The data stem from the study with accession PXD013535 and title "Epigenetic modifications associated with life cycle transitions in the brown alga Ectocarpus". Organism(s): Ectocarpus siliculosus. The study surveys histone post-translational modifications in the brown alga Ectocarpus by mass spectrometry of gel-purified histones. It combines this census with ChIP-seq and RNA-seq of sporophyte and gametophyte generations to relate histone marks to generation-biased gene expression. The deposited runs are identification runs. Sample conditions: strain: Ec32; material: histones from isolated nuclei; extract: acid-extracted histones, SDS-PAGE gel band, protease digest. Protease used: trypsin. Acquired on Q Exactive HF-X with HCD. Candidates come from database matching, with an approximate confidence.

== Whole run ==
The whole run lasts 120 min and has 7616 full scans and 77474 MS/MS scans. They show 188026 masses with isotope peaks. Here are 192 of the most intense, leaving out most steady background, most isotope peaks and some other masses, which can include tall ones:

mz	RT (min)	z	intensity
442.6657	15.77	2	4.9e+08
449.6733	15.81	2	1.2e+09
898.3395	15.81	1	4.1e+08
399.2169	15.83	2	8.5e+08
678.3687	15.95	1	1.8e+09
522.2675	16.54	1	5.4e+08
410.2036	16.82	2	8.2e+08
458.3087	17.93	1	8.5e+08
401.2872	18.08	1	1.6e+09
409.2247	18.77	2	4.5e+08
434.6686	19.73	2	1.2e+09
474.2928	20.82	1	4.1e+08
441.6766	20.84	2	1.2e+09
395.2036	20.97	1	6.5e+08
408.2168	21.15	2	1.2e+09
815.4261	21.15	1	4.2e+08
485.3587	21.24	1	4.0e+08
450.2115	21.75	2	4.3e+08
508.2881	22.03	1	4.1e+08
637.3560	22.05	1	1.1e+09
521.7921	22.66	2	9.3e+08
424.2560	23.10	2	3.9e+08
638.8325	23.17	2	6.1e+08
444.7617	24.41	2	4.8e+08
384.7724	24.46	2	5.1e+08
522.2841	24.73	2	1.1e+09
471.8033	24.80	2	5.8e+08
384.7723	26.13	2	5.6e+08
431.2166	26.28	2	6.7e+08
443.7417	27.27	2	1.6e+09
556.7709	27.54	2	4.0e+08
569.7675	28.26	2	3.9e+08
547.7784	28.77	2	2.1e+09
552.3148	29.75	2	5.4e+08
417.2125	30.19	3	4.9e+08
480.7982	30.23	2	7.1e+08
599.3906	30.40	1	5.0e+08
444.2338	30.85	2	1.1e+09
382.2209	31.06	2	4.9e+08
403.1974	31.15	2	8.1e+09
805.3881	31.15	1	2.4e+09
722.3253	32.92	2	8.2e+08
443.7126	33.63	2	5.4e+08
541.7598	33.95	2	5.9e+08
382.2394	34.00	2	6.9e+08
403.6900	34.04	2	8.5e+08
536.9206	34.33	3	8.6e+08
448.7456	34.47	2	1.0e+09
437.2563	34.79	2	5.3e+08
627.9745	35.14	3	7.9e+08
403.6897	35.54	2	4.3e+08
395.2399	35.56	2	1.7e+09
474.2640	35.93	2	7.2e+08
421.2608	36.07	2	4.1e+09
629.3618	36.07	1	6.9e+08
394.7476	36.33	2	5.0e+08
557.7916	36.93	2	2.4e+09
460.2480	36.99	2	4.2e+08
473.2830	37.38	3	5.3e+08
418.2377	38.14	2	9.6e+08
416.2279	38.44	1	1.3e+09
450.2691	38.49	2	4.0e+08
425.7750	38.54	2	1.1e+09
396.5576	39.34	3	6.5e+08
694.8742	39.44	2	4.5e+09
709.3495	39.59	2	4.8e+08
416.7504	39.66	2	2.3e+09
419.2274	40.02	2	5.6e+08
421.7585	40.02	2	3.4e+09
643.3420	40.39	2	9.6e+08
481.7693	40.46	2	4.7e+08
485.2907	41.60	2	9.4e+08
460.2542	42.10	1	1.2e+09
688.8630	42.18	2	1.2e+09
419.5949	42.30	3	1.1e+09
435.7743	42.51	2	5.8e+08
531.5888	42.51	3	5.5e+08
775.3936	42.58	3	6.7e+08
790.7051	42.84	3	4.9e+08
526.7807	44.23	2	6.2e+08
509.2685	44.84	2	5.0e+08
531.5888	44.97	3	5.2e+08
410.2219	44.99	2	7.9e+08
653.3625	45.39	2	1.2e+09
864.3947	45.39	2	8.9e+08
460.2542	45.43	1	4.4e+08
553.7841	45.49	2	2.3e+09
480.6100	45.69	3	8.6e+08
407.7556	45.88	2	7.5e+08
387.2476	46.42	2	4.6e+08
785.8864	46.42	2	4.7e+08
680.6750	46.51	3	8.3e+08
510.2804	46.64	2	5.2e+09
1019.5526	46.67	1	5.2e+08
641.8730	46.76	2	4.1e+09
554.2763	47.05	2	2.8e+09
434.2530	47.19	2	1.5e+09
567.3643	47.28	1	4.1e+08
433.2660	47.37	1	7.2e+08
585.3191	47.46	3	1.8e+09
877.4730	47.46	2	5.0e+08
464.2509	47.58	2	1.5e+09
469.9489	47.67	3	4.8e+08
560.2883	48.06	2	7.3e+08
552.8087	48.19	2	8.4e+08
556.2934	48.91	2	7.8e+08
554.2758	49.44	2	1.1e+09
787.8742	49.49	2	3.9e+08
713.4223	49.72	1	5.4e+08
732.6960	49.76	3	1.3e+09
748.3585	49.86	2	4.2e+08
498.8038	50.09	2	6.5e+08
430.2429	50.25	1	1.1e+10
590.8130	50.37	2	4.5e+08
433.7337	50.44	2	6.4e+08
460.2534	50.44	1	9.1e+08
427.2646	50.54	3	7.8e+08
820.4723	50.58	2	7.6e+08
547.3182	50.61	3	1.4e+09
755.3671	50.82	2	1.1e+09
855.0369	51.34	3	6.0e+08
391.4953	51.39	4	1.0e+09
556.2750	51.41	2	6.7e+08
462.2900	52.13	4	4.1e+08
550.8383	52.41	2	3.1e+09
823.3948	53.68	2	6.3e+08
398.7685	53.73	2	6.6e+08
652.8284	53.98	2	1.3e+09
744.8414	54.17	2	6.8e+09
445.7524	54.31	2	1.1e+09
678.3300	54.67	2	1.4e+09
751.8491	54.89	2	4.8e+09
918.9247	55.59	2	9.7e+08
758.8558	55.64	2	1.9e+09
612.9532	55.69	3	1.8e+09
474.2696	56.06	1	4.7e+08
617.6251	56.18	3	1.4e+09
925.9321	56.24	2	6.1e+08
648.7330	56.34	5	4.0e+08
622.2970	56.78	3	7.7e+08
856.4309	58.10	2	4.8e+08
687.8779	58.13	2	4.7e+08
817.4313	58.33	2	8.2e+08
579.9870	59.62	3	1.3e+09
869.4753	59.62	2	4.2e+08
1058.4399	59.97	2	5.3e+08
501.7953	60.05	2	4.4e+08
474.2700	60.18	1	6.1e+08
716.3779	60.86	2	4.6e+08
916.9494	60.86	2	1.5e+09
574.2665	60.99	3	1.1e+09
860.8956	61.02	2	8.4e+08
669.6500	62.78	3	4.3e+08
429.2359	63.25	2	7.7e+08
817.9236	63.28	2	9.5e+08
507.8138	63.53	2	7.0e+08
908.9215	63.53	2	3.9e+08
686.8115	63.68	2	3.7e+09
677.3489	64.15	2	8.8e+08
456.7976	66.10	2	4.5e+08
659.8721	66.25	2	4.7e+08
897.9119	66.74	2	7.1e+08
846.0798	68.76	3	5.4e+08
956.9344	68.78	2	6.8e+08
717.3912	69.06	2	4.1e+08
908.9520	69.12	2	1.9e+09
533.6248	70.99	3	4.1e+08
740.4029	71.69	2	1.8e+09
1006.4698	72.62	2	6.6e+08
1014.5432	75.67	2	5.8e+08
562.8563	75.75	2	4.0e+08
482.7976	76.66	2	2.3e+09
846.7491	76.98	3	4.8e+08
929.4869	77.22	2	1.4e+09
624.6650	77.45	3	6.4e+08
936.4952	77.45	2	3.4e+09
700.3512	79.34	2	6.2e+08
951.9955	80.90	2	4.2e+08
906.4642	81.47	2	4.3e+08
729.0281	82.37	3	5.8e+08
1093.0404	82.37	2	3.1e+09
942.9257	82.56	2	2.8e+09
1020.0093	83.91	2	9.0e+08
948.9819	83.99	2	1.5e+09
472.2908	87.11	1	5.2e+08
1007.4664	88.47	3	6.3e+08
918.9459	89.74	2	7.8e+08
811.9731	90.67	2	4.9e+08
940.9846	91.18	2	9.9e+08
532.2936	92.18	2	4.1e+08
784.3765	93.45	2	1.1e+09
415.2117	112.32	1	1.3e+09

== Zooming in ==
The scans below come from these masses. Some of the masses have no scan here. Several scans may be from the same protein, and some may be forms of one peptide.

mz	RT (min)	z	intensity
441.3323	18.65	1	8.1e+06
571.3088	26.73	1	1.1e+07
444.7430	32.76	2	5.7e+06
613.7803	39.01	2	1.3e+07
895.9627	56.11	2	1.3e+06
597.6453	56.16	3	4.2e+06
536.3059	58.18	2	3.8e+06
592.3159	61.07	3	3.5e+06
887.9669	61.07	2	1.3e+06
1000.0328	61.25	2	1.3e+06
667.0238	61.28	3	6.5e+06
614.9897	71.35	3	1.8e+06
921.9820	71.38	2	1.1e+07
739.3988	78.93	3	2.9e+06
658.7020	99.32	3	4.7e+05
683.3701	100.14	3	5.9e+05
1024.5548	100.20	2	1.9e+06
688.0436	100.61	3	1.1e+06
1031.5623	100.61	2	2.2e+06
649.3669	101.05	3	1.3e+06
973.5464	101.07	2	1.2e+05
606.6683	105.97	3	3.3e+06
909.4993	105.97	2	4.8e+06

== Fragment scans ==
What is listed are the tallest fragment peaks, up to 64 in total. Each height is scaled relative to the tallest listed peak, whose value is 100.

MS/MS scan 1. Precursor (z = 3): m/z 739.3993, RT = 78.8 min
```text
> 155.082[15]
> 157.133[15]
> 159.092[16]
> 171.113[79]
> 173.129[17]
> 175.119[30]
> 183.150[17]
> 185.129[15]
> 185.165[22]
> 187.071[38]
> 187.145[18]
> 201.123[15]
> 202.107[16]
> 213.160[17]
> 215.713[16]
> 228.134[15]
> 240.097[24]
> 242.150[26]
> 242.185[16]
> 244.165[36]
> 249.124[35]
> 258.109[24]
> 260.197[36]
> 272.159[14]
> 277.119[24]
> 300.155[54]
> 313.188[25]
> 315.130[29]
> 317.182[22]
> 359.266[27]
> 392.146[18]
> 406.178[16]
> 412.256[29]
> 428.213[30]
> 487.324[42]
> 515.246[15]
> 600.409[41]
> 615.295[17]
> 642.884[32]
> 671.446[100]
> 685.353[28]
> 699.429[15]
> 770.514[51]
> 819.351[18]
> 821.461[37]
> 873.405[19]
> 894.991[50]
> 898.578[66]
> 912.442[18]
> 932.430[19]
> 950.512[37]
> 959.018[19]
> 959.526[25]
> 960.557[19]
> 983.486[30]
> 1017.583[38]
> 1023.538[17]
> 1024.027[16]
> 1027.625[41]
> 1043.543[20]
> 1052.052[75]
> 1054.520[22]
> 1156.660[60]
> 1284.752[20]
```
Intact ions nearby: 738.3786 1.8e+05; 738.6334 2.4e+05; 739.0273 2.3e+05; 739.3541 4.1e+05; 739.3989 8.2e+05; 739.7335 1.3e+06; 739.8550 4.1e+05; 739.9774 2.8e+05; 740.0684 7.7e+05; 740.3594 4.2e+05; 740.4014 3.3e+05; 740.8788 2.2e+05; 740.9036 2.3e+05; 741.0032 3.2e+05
Matches:
1. LGEQFDELKEEGAVAIQVIK	very strong
Source protein: hydroxymethylbilane synthase (PBGD, D7FMY2)
Interpreted peaks:
260.197	y2
359.266	y3
487.324	y4
244.165	y4(2+)
600.409	y5
671.446	y6
770.514	y7
898.578	y9
1156.660	y11
1284.752	y12
642.884	y12(2+)
821.461	y15(2+)
894.991	y16(2+)
959.018	y17(2+)
1023.538	y18(2+)
1052.052	y19(2+)
171.113	b2
300.155	b3
428.213	b4
819.351	b7
932.430	b8
242.185	y2-H2O
950.512	y17-NH3(2+)
1043.543	y19-NH3(2+)
272.159	a3
157.133	internal AI-CO
185.129	internal AI
185.165	internal VI-CO
187.071	internal GE
213.160	internal VI
228.134	internal QV
240.097	internal EQ-H2O
242.150	internal IQ
258.109	internal EQ
313.188	internal AIQ
315.130	internal GEQ
392.146	internal FDE
412.256	internal VAIQ
959.526	y17(2+) 13C

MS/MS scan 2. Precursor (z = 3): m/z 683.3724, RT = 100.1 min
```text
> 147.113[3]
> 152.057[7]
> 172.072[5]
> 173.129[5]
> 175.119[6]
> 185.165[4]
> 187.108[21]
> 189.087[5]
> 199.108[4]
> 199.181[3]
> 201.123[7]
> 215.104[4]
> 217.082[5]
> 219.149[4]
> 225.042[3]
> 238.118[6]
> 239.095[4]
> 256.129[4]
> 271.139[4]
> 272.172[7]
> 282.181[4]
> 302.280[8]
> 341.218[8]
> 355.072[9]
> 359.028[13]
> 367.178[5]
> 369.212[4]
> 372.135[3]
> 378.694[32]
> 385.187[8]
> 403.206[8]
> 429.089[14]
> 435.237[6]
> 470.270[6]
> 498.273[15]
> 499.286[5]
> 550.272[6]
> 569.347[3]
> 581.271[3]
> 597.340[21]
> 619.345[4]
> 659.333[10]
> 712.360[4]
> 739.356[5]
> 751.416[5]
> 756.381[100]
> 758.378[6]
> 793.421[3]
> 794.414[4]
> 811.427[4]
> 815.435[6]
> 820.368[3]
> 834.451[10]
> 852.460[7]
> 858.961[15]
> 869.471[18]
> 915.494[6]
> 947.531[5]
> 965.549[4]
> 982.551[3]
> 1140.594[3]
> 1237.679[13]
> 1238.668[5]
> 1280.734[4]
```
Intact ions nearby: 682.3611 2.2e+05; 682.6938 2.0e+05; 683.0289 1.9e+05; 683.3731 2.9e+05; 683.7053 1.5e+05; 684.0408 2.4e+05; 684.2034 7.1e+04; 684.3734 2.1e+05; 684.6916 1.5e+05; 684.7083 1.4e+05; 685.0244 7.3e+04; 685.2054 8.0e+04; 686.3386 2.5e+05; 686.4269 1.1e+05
Matches:
1. DVPTWIVPGTILPC(cam)NLPR	very strong
Source protein: hydroxymethylbilane synthase (PBGD, D7FMY2)
Interpreted peaks:
175.119	y1
272.172	y2
659.333	y5
756.381	y6
378.694	y6(2+)
869.471	y7
435.237	y7(2+)
982.551	y8
1237.679	y11
619.345	y11(2+)
215.104	b2
712.360	b6
811.427	b7
739.356	y6-NH3
581.271	b5-H2O
793.421	b7-H2O
187.108	a2
199.108	internal PT
238.118	internal PGT-H2O
256.129	internal PGT
367.178	internal PTW-H2O
369.212	internal PGTI
372.135	internal PC(cam)N
385.187	internal PTW
498.273	internal PTWI
597.340	internal PTWIV

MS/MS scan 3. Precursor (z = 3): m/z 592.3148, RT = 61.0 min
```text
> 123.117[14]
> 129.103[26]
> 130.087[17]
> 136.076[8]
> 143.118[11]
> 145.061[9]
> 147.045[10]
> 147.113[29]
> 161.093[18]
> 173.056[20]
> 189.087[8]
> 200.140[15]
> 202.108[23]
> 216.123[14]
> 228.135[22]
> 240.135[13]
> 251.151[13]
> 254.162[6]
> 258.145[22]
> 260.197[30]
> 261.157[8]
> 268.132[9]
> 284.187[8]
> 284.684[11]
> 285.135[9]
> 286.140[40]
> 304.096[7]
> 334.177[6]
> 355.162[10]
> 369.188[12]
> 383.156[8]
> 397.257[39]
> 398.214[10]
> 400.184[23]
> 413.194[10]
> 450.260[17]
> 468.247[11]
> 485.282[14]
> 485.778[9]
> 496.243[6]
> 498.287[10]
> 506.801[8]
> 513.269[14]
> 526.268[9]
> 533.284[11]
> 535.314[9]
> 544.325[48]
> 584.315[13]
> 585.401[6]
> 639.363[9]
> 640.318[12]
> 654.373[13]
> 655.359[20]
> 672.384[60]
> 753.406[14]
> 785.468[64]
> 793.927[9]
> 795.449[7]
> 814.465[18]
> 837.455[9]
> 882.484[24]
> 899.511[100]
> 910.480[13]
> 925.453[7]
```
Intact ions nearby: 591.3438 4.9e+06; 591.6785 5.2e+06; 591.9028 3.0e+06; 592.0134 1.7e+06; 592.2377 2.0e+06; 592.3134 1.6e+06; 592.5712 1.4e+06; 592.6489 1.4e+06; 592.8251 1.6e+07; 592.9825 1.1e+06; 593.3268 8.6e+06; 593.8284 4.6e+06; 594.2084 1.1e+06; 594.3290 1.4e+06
Matches:
1. TSGDMILDKPLTEIGGK	strong
Source protein: hydroxymethylbilane synthase (PBGD, D7FMY2)
Interpreted peaks:
147.113	y1
261.157	y3
814.465	y8
793.927	y15(2+)
189.087	b2
129.103	y1-H2O
130.087	y1-NH3
161.093	a2
Probably mixed in: DGLNLQFHLK, charge 2, m/z 592.82; its peaks: b2 173.056, y2 260.197, b3 286.140, y3 397.257, b4 400.184, b5 513.269, y4 544.325, y5 672.384, y6 785.468, y7 899.511, b8 925.453

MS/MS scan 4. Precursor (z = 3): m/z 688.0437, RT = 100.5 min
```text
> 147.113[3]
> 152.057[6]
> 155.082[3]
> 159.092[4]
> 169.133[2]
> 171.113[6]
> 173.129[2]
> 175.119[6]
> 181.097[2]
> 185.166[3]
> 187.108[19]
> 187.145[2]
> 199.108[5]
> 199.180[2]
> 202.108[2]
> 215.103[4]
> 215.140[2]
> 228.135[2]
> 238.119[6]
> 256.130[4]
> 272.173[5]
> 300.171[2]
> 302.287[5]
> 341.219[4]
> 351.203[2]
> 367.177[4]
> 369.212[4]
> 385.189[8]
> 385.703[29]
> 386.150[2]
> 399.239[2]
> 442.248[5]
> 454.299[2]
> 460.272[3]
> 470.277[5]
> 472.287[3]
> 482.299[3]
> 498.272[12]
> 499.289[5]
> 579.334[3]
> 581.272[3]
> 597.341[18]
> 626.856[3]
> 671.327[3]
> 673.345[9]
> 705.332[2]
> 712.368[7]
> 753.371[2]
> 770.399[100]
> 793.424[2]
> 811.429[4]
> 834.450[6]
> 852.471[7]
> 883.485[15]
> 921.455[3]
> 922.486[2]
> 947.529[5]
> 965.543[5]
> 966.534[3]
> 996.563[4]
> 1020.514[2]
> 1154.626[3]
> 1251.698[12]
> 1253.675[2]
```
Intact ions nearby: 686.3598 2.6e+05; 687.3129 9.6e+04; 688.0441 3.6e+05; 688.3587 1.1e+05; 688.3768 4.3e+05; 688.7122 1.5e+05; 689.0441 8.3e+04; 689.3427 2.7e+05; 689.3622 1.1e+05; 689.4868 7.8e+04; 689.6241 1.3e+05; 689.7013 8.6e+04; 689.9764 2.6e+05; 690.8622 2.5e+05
Relative to scan 2, the neutral mass is about 14.01 Da heavier. The peaks in common include that scan's b2, b6, b7, y1 and y2. Moved by the same mass, divided by the ion's charge: that scan's y5 to 673.345, y6 to 770.399, y6(2+) to 385.703, y7 to 883.485, y7(2+) to 442.248.
Matches:
1. DVPTWIVPGTILPC(pam)NLPR	moderate
Source protein: hydroxymethylbilane synthase (PBGD, D7FMY2), if the peptide is right
Interpreted peaks:
175.119	y1
272.173	y2
673.345	y5
770.399	y6
385.703	y6(2+)
883.485	y7
442.248	y7(2+)
996.563	y8
1154.626	y10
1251.698	y11
215.103	b2
712.368	b6
811.429	b7
753.371	y6-NH3
965.543	y17-NH3(2+)
581.272	b5-H2O
793.424	b7-H2O
187.108	a2
155.082	internal PG
171.113	internal PT-CO
181.097	internal PT-H2O
187.145	internal TI-CO
199.108	internal PT
215.140	internal TI
228.135	internal NL
238.119	internal PGT-H2O
256.130	internal PGT
300.171	internal WI
367.177	internal PTW-H2O
369.212	internal PGTI
385.189	internal PTW
386.150	internal PC(pam)N
399.239	internal WIV
482.299	internal PGTIL
498.272	internal PTWI
597.341	internal PTWIV
159.092	immonium W

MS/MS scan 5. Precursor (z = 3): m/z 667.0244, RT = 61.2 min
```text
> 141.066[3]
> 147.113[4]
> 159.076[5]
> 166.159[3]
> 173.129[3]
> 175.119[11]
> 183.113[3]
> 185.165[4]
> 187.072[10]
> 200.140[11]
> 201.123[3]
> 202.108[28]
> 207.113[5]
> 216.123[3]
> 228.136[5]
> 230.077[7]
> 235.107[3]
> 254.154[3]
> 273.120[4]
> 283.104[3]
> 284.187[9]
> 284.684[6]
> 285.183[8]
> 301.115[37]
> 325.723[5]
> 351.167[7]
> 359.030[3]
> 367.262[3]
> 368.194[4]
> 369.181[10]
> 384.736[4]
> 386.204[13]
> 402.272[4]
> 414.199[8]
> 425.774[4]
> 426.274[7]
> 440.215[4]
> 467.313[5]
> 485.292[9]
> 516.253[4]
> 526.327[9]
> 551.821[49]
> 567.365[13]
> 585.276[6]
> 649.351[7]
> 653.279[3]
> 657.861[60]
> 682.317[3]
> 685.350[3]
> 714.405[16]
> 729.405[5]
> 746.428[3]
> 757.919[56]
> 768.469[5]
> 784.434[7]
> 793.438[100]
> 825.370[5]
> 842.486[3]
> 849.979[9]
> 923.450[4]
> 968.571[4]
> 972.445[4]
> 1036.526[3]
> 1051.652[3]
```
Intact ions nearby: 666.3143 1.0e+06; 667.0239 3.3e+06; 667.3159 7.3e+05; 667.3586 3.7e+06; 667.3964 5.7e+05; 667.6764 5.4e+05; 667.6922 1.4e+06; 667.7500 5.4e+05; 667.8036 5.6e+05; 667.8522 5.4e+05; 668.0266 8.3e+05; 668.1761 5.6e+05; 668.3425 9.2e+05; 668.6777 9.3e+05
Matches:
1. ADNIASLPDGSVIGSASLRR	strong
Source protein: hydroxymethylbilane synthase (PBGD, D7FMY2)
Interpreted peaks:
175.119	y1
746.428	y7
551.821	y11(2+)
657.861	y13(2+)
714.405	y14(2+)
757.919	y15(2+)
793.438	y16(2+)
849.979	y17(2+)
187.072	b2
301.115	b3
414.199	b4
685.350	b7
729.405	y7-NH3
842.486	y8-NH3
649.351	y13-NH3(2+)
784.434	y16-H2O(2+)
283.104	b3-H2O
159.076	a2
273.120	a3
386.204	a4
173.129	internal SL-CO
183.113	internal SL-H2O
200.140	internal NI-CO
201.123	internal SL
228.136	internal NI
230.077	internal DN

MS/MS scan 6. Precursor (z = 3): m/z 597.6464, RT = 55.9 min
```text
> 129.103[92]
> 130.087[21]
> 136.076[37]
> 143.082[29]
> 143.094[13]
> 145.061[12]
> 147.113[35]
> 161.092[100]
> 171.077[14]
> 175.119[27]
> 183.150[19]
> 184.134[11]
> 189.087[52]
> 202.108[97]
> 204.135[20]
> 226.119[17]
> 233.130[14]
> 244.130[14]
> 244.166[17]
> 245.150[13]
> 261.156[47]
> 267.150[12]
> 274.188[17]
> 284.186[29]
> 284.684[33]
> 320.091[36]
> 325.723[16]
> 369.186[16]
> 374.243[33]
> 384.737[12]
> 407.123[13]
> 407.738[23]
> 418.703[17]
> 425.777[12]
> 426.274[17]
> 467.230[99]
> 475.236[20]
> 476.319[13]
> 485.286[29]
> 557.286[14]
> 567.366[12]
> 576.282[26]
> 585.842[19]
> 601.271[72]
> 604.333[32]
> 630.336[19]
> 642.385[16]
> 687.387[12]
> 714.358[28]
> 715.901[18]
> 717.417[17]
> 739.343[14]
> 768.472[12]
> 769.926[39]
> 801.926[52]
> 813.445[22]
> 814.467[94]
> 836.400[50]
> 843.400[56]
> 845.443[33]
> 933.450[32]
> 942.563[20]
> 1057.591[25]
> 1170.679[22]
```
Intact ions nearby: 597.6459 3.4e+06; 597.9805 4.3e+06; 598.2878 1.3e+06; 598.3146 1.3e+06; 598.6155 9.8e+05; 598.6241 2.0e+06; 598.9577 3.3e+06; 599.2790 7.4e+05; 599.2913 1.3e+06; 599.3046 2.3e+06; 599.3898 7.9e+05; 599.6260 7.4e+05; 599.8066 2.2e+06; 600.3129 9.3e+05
Against scan 3, this peptide measures about 15.99 Da heavier. Shared peaks include that scan's b2, y1, y3 and y8. Moved by the same mass, divided by the ion's charge: that scan's y15(2+) to 801.926.
Matches:
1. TSGDM(ox)ILDKPLTEIGGK	very strong
Source protein: hydroxymethylbilane synthase (PBGD, D7FMY2)
Interpreted peaks:
147.113	y1
204.135	y2
261.156	y3
374.243	y4
604.333	y6
717.417	y7
814.467	y8
407.738	y8(2+)
942.563	y9
1057.591	y10
1170.679	y11
585.842	y11(2+)
642.385	y12(2+)
715.901	y13(2+)
801.926	y15(2+)
845.443	y16(2+)
189.087	b2
129.103	y1-H2O
130.087	y1-NH3
244.130	y3-NH3
769.926	y15-CH4SO(2+)
813.445	y16-CH4SO(2+)
171.077	b2-H2O
161.092	a2
320.091	internal GDM(ox)
407.123	internal SGDM(ox)

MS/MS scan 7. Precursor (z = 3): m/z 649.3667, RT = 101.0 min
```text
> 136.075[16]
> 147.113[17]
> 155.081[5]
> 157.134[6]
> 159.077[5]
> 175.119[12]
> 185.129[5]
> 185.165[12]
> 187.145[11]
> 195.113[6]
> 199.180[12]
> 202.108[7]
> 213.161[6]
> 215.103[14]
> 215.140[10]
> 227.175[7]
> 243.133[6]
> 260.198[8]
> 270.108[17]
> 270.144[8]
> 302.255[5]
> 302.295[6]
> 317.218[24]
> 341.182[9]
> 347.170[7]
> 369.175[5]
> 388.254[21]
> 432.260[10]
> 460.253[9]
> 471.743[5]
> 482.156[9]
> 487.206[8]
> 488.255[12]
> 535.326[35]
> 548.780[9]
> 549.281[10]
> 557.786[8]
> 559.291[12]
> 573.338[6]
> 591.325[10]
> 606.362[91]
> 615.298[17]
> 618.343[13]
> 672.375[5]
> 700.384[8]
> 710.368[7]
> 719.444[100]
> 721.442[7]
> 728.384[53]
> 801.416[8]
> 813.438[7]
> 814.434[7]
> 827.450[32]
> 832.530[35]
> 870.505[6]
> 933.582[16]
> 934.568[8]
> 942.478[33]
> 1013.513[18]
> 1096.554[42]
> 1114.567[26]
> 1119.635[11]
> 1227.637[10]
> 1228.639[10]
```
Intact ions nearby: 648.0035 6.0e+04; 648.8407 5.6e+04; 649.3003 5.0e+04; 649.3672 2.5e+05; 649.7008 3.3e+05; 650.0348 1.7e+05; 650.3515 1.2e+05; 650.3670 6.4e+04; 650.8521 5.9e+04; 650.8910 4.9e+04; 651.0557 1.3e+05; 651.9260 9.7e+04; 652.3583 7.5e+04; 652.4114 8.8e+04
Matches:
1. KLDEEIVDATLLAFAGLK	very strong
Source protein: hydroxymethylbilane synthase (PBGD, D7FMY2)
Interpreted peaks:
147.113	y1
260.198	y2
317.218	y3
388.254	y4
535.326	y5
606.362	y6
719.444	y7
832.530	y8
933.582	y9
1119.635	y11
615.298	b5
728.384	b6
827.450	b7
942.478	b8
471.743	b8(2+)
1013.513	b9
1114.567	b10
557.786	b10(2+)
1227.637	b11
710.368	b6-H2O
1096.554	b10-H2O
548.780	b10-H2O(2+)
700.384	a6
157.134	internal LA-CO
185.129	internal LA
185.165	internal IV-CO
187.145	internal TL-CO
199.180	internal LL-CO
213.161	internal IV
215.103	internal VD
215.140	internal TL
227.175	internal LL
243.133	internal EI
347.170	internal AFAG
487.206	internal LDEE
549.281	b10-H2O(2+) 13C
1228.639	b11 13C

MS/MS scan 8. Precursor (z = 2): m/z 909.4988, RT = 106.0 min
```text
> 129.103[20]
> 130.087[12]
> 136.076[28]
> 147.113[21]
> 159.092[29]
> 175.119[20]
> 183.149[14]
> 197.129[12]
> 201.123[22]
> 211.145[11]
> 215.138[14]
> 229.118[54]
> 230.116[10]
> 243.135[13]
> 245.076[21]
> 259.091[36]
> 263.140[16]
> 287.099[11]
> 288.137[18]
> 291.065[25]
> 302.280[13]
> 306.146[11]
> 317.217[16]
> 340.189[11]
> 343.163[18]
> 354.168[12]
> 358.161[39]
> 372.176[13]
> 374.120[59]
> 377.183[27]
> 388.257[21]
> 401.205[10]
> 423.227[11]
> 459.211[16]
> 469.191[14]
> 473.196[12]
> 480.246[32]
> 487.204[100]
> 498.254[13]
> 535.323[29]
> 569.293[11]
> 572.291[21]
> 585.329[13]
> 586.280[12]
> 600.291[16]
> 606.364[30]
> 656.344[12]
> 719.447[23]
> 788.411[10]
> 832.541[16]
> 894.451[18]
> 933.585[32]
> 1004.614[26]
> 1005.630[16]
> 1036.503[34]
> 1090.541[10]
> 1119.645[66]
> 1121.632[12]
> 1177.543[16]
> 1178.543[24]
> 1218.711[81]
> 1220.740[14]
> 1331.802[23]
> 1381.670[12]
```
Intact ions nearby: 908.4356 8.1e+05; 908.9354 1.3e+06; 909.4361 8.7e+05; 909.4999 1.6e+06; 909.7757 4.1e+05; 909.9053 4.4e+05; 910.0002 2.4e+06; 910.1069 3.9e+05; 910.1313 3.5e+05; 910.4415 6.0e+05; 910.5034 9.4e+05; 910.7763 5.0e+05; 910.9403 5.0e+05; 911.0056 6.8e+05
Compared with scan 7, this peptide measures about 128.10 Da lighter. The peaks in common include that scan's y3, y4, y5, y6, y7, y8, y9 and y11. Moved by the same mass: that scan's b5 to 487.204 (b4 here), b6 to 600.291 (b5 here).
Matches:
1. LDEEIVDATLLAFAGLK	very strong
Source protein: hydroxymethylbilane synthase (PBGD, D7FMY2)
Interpreted peaks:
147.113	y1
317.217	y3
388.257	y4
535.323	y5
606.364	y6
719.447	y7
832.541	y8
933.585	y9
1004.614	y10
1119.645	y11
1218.711	y12
1331.802	y13
229.118	b2
358.161	b3
487.204	b4
600.291	b5
129.103	y1-H2O
130.087	y1-NH3
469.191	b4-H2O
201.123	a2
459.211	a4
572.291	a5
197.129	internal TL-H2O
215.138	internal TL
243.135	internal EI
245.076	internal DE
259.091	internal EE
354.168	internal EEI-H2O
372.176	internal EEI
374.120	internal DEE
401.205	internal DATL

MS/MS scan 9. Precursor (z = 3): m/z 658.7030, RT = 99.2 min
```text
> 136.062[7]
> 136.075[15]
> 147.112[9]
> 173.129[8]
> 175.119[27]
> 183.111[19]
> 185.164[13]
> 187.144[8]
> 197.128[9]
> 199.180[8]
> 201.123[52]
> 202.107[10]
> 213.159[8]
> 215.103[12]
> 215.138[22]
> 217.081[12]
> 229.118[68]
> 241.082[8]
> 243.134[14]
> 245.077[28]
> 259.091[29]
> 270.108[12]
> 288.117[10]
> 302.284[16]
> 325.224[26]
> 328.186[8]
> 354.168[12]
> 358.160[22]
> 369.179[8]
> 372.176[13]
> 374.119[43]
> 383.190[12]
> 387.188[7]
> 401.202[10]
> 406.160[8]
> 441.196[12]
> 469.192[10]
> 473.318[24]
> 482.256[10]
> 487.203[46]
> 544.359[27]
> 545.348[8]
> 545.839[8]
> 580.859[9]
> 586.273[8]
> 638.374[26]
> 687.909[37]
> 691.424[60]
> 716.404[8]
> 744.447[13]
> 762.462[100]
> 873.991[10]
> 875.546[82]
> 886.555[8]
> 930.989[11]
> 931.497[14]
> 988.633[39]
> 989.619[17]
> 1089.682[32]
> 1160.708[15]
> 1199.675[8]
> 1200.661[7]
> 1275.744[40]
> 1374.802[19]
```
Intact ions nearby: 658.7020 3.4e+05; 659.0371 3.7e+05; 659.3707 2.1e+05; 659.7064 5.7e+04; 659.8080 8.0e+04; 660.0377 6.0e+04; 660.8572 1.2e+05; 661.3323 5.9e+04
Relative to scan 8, this peptide measures about 156.10 Da heavier. Shared peaks include that scan's b2, b3 and b4. Shifted by that mass: that scan's y3 to 473.318 (y4 here), y4 to 544.359 (y5 here), y5 to 691.424 (y6 here), y6 to 762.462 (y7 here), y7 to 875.546 (y8 here).
Matches:
1. LDEEIVDATLLAFAGLKR	very strong
Source protein: hydroxymethylbilane synthase (PBGD, D7FMY2)
Interpreted peaks:
175.119	y1
473.318	y4
544.359	y5
691.424	y6
762.462	y7
875.546	y8
988.633	y9
1089.682	y10
545.348	y10(2+)
1160.708	y11
580.859	y11(2+)
1275.744	y12
638.374	y12(2+)
1374.802	y13
687.909	y13(2+)
744.447	y14(2+)
229.118	b2
358.160	b3
487.203	b4
469.192	b4-H2O
201.123	a2
185.164	internal IV-CO
187.144	internal TL-CO
197.128	internal TL-H2O
213.159	internal IV
215.103	internal VD
215.138	internal TL
217.081	internal DE-CO
241.082	internal EE-H2O
243.134	internal EI
245.077	internal DE
259.091	internal EE
270.108	internal DAT-H2O
288.117	internal DAT
328.186	internal IVD
354.168	internal EEI-H2O
372.176	internal EEI
374.119	internal DEE
387.188	internal VDAT
401.202	internal DATL

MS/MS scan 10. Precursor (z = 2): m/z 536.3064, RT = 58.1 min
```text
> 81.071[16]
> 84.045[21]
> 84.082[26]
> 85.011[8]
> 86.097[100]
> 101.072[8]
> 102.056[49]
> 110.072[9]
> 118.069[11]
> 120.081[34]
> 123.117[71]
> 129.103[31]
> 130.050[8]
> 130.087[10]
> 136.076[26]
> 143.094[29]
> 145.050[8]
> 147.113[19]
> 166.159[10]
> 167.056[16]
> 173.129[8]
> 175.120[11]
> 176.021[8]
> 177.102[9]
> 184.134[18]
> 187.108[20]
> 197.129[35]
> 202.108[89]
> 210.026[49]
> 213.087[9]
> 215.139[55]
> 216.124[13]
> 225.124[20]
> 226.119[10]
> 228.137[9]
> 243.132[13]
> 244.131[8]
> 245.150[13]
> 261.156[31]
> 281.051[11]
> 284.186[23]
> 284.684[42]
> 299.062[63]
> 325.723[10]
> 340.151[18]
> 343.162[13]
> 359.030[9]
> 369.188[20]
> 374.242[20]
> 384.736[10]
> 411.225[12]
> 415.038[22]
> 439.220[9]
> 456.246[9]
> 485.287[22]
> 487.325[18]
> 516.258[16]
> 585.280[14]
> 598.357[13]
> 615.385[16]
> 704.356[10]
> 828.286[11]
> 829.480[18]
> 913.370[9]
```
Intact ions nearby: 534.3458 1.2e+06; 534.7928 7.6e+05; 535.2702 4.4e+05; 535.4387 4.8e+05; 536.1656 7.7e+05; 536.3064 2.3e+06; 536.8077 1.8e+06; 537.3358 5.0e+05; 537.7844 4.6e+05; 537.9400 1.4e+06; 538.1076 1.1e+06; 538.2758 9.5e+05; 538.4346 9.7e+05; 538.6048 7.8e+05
Matches:
1. ELDVQLLNK	very strong
Source protein: hydroxymethylbilane synthase (PBGD, D7FMY2)
Interpreted peaks:
147.113	y1
261.156	y2
374.242	y3
487.325	y4
615.385	y5
829.480	y7
243.132	b2
129.103	y1-H2O
130.087	y1-NH3
244.131	y2-NH3
598.357	y5-NH3
225.124	b2-H2O
340.151	b3-H2O
439.220	b4-H2O
102.056	a1
215.139	a2
343.162	internal DVQ
456.246	internal LDVQ
84.045	immonium E-H2O
84.082	immonium K-NH3
86.097	immonium L/I
101.072	immonium Q

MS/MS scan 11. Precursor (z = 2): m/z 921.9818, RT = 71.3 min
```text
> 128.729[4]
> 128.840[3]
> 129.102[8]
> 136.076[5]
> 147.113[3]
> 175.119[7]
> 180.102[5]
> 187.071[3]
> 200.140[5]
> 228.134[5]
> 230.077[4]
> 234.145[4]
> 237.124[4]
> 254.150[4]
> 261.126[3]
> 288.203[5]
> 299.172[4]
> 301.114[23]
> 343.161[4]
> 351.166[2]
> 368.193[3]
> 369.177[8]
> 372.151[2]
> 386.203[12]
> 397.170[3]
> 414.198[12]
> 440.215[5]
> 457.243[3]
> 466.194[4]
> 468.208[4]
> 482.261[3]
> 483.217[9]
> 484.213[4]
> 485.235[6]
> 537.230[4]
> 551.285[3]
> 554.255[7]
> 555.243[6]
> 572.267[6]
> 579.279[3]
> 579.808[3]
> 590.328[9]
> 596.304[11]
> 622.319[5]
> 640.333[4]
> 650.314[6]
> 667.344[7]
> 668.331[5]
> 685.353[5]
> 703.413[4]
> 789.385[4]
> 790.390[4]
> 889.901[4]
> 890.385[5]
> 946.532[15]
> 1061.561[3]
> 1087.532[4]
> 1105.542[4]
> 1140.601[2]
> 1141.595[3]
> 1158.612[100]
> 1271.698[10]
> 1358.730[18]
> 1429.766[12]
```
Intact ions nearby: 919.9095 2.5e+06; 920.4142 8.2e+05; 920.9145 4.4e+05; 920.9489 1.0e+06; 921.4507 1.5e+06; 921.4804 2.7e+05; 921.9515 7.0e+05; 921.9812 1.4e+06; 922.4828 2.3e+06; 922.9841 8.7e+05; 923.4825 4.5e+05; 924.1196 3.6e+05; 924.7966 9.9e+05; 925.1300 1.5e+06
Compared with scan 5, the neutral mass is about 156.10 Da lighter. Shared peaks include that scan's b2, b3, b4, b7 and y1. Moved by the same mass, divided by the ion's charge: that scan's y7 to 590.328 (y6 here), y13(2+) to 579.808 (y12(2+) here).
Matches:
1. ADNIASLPDGSVIGSASLR	very strong
Source protein: hydroxymethylbilane synthase (PBGD, D7FMY2)
Interpreted peaks:
175.119	y1
288.203	y2
590.328	y6
703.413	y7
946.532	y10
1061.561	y11
1158.612	y12
579.808	y12(2+)
1271.698	y13
1358.730	y14
1429.766	y15
187.071	b2
301.114	b3
414.198	b4
485.235	b5
572.267	b6
685.353	b7
1140.601	y12-H2O
1141.595	y12-NH3
397.170	b4-NH3
468.208	b5-NH3
554.255	b6-H2O
555.243	b6-NH3
667.344	b7-H2O
668.331	b7-NH3
386.203	a4
457.243	a5
200.140	internal NI-CO
228.134	internal NI
230.077	internal DN
299.172	internal NIA
343.161	internal DNI

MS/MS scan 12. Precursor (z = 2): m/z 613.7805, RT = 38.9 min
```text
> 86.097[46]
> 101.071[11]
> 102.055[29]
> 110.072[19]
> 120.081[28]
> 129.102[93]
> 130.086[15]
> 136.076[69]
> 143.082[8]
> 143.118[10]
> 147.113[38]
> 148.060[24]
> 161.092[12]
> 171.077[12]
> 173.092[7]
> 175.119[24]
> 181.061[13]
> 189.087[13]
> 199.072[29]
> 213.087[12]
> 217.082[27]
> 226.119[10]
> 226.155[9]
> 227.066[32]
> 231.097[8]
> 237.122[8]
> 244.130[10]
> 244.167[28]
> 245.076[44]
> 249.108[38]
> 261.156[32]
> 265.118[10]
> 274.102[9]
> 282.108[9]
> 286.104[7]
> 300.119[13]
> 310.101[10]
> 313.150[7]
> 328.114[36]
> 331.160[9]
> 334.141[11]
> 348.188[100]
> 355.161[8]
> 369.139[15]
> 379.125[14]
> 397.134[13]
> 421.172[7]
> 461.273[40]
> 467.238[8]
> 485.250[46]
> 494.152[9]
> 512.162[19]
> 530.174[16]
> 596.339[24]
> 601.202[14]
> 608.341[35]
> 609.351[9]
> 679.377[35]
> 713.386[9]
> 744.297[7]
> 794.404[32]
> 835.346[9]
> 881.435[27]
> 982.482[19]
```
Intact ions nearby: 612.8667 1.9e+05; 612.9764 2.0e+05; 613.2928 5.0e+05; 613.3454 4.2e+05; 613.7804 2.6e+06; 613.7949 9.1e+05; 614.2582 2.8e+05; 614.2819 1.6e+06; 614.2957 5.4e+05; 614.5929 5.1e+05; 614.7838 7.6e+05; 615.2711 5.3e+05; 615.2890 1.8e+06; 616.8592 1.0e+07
Matches:
1. EDTSDAFISNK	very strong
Source protein: hydroxymethylbilane synthase (PBGD, D7FMY2)
Interpreted peaks:
147.113	y1
261.156	y2
348.188	y3
461.273	y4
608.341	y5
679.377	y6
794.404	y7
881.435	y8
982.482	y9
245.076	b2
129.102	y1-H2O
130.086	y1-NH3
244.130	y2-NH3
331.160	y3-NH3
227.066	b2-H2O
328.114	b3-H2O
530.174	b5-H2O
102.055	a1
217.082	a2
161.092	internal TS-CO
171.077	internal TS-H2O
189.087	internal TS
274.102	internal SDA
334.141	internal DAF
421.172	internal SDAF
86.097	immonium L/I
120.081	immonium F

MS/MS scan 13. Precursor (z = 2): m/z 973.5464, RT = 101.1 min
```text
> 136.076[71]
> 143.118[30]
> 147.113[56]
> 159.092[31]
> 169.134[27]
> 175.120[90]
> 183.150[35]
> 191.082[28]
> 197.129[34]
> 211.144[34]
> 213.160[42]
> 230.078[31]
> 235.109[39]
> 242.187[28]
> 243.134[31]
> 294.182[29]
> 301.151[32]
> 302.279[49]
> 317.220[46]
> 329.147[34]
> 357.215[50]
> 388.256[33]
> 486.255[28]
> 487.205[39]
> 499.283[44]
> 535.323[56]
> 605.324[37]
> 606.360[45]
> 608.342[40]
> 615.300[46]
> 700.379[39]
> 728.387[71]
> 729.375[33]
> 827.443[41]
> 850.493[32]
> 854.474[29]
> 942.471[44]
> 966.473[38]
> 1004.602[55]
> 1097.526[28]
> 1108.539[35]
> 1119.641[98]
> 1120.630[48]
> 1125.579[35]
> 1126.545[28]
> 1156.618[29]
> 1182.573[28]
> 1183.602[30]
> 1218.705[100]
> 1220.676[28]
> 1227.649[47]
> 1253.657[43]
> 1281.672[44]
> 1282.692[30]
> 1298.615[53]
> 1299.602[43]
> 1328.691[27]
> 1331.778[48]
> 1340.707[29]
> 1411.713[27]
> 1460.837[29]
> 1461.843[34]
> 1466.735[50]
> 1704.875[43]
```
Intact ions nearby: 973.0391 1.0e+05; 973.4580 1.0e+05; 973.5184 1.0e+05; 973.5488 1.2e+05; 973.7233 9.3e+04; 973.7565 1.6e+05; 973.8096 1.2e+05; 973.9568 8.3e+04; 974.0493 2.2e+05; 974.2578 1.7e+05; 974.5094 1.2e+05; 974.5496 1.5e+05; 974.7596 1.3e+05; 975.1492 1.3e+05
The same neutral mass as scan 7, at another charge and at about the same time. Recurring here: scan 7's b8, b11, y1, y3, y4, y5, y6 and y11.
Matches:
1. KLDEEIVDATLLAFAGLK	very strong
Source protein: hydroxymethylbilane synthase (PBGD, D7FMY2)
Interpreted peaks:
147.113	y1
317.220	y3
388.256	y4
535.323	y5
606.360	y6
1004.602	y10
1119.641	y11
1218.705	y12
1331.778	y13
1460.837	y14
1704.875	y16
242.187	b2
357.215	b3
486.255	b4
615.300	b5
728.387	b6
827.443	b7
942.471	b8
1227.649	b11
1340.707	b12
1097.526	b10-NH3
605.324	b11-H2O(2+)
213.160	internal IV
243.134	internal EI
487.205	internal LDEE
1461.843	y14 13C

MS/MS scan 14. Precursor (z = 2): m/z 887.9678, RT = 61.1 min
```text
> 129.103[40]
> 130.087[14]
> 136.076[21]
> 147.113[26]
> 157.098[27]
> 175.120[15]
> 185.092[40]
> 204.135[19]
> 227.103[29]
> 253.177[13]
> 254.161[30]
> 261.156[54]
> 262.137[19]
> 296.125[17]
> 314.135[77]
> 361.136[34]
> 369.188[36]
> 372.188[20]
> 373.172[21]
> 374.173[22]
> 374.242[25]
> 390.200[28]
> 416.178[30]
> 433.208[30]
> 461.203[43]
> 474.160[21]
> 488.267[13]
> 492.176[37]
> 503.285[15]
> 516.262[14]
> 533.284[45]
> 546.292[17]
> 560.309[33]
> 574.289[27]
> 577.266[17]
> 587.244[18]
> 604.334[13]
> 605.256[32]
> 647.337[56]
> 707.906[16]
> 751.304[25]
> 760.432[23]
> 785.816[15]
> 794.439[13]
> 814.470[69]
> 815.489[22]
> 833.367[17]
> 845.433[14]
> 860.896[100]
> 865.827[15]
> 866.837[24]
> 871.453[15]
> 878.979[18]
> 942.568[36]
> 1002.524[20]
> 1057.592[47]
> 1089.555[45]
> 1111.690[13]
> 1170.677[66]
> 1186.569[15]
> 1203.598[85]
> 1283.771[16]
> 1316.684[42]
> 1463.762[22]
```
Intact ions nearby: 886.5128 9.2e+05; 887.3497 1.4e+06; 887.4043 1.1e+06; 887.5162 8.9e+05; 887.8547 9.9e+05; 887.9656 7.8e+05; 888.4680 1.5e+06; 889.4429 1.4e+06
The same neutral mass as scan 3, in a different charge state and at about the same time. Shared peaks include that scan's y1, y3 and y8.
Matches:
1. TSGDMILDKPLTEIGGK	very strong
Source protein: hydroxymethylbilane synthase (PBGD, D7FMY2)
Interpreted peaks:
147.113	y1
204.135	y2
261.156	y3
374.242	y4
503.285	y5
604.334	y6
814.470	y8
942.568	y9
1057.592	y10
1170.677	y11
1283.771	y12
707.906	y13(2+)
361.136	b4
492.176	b5
605.256	b6
833.367	b8
129.103	y1-H2O
130.087	y1-NH3
474.160	b5-H2O
587.244	b6-H2O
577.266	a6
Probably mixed in: SPEFLNSNQLSGIQDK, charge 2, m/z 888.94; its peaks: b2 185.092, b3 314.135, y3 390.200, b4 461.203, y5 560.309, b5 574.289, y6 647.337, y9 1002.524, y10 1089.555, y11 1203.598, y12 1316.684, y13 1463.762

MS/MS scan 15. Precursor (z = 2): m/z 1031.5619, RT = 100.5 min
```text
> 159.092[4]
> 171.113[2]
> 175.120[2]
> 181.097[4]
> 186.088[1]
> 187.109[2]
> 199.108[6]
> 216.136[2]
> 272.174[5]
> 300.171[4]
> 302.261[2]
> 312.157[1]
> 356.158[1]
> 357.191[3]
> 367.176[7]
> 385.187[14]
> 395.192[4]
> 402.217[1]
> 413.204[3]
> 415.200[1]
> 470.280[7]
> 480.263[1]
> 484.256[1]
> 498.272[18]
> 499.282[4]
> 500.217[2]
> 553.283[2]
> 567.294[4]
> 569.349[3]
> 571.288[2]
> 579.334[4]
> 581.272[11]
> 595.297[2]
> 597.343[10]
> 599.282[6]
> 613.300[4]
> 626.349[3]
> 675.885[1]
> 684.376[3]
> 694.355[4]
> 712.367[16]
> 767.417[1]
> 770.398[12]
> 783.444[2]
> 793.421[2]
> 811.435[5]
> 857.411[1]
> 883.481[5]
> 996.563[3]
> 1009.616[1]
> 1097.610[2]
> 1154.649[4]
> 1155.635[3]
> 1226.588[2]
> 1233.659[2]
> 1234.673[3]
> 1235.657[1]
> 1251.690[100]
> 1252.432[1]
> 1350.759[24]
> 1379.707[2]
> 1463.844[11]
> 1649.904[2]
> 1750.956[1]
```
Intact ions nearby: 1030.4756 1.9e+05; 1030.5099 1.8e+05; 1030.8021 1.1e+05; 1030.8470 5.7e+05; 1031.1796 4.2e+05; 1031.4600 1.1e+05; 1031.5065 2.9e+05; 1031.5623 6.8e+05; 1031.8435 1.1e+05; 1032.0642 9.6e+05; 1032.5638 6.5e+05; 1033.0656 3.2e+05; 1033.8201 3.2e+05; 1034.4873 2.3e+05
Against scan 2, this peptide measures about 14.01 Da heavier. Shared peaks include that scan's b6, b7, y1 and y2. Moved by the same mass, divided by the ion's charge: scan 2's y6 to 770.398, y7 to 883.481, y8 to 996.563, y11 to 1251.690, y11(2+) to 626.349.
Matches:
1. DVPTWIVPGTILPC(pam)NLPR	moderate
Source protein: hydroxymethylbilane synthase (PBGD, D7FMY2), if the peptide is right
Interpreted peaks:
175.120	y1
272.174	y2
770.398	y6
883.481	y7
996.563	y8
1097.610	y9
1154.649	y10
1251.690	y11
626.349	y11(2+)
1350.759	y12
675.885	y12(2+)
1463.844	y13
1649.904	y14
1750.956	y15
312.157	b3
413.204	b4
599.282	b5
712.367	b6
811.435	b7
1233.659	y11-H2O
1234.673	y11-NH3
395.192	b4-H2O
581.272	b5-H2O
694.355	b6-H2O
793.421	b7-H2O
187.109	a2
571.288	a5
684.376	a6
783.444	a7
171.113	internal PT-CO
181.097	internal PT-H2O
199.108	internal PT
300.171	internal WI
367.176	internal PTW-H2O
385.187	internal PTW
484.256	internal VPTW
498.272	internal PTWI
597.343	internal PTWIV
159.092	immonium W

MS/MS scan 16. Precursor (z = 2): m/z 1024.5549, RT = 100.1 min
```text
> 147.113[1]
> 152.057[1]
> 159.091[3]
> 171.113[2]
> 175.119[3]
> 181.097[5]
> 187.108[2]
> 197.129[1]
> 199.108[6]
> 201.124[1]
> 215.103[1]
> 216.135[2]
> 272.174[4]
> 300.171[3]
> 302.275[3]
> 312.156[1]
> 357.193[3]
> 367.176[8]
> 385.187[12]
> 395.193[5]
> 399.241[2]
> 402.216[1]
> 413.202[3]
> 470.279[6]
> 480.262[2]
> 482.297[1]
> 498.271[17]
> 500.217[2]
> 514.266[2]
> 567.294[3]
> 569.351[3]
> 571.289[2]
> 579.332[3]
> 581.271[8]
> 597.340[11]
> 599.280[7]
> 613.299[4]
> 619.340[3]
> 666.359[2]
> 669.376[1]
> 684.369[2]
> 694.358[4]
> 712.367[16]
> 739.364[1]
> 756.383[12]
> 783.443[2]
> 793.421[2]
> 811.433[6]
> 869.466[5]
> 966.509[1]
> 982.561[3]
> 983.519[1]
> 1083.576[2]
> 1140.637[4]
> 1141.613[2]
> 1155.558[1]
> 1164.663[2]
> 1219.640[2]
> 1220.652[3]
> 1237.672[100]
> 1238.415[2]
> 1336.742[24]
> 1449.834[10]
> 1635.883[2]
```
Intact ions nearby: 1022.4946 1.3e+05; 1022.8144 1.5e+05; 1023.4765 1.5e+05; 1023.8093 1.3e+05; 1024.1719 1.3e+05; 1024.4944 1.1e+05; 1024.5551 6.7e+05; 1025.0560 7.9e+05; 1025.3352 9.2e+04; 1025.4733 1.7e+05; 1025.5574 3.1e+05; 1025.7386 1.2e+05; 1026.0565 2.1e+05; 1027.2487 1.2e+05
Same neutral mass as scan 2, at another charge and at about the same time. Recurring here: that scan's b7, y1, y2, y6, y7, y8, y11 and y11(2+).
Matches:
1. DVPTWIVPGTILPC(cam)NLPR	very strong
Source protein: hydroxymethylbilane synthase (PBGD, D7FMY2)
Interpreted peaks:
175.119	y1
272.174	y2
756.383	y6
869.466	y7
982.561	y8
1140.637	y10
1237.672	y11
619.340	y11(2+)
1336.742	y12
1449.834	y13
1635.883	y14
215.103	b2
312.156	b3
413.202	b4
599.280	b5
712.367	b6
811.433	b7
739.364	y6-NH3
1220.652	y11-NH3
395.193	b4-H2O
581.271	b5-H2O
694.358	b6-H2O
793.421	b7-H2O
187.108	a2
571.289	a5
684.369	a6
783.443	a7
171.113	internal PT-CO
181.097	internal PT-H2O
197.129	internal VP
199.108	internal PT
300.171	internal WI
367.176	internal PTW-H2O
385.187	internal PTW
399.241	internal WIV
482.297	internal PGTIL
498.271	internal PTWI
597.340	internal PTWIV
159.091	immonium W

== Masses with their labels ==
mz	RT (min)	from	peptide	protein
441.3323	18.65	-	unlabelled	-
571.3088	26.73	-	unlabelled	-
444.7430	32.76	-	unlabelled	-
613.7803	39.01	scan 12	EDTSDAFISNK	PBGD
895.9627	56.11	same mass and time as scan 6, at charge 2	TSGDM(ox)ILDKPLTEIGGK	PBGD
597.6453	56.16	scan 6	TSGDM(ox)ILDKPLTEIGGK	PBGD
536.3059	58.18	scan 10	ELDVQLLNK	PBGD
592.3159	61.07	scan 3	TSGDMILDKPLTEIGGK	PBGD
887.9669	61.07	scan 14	TSGDMILDKPLTEIGGK	PBGD
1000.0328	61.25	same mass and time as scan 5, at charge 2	ADNIASLPDGSVIGSASLRR	PBGD
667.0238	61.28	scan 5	ADNIASLPDGSVIGSASLRR	PBGD
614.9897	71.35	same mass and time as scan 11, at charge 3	ADNIASLPDGSVIGSASLR	PBGD
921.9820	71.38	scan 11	ADNIASLPDGSVIGSASLR	PBGD
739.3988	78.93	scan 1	LGEQFDELKEEGAVAIQVIK	PBGD
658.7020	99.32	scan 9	LDEEIVDATLLAFAGLKR	PBGD
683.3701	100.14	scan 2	DVPTWIVPGTILPC(cam)NLPR	PBGD
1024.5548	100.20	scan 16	DVPTWIVPGTILPC(cam)NLPR	PBGD
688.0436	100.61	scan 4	DVPTWIVPGTILPC(pam)NLPR (uncertain)	PBGD, if the peptide is right
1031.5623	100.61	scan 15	DVPTWIVPGTILPC(pam)NLPR (uncertain)	PBGD, if the peptide is right
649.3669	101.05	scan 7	KLDEEIVDATLLAFAGLK	PBGD
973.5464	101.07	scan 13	KLDEEIVDATLLAFAGLK	PBGD
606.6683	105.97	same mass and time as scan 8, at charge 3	LDEEIVDATLLAFAGLK	PBGD
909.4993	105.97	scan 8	LDEEIVDATLLAFAGLK	PBGD

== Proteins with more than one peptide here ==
- Scans 1, 2, 3, 5, 6, 7, 8, 9, 10, 11, 12, 13, 14 and 16: 10 peptides of hydroxymethylbilane synthase (PBGD, D7FMY2). These scans cover residues 80-116, 122-130, 141-189 and 215-233 of its 373 residues. Scans 4 and 15 may belong here too.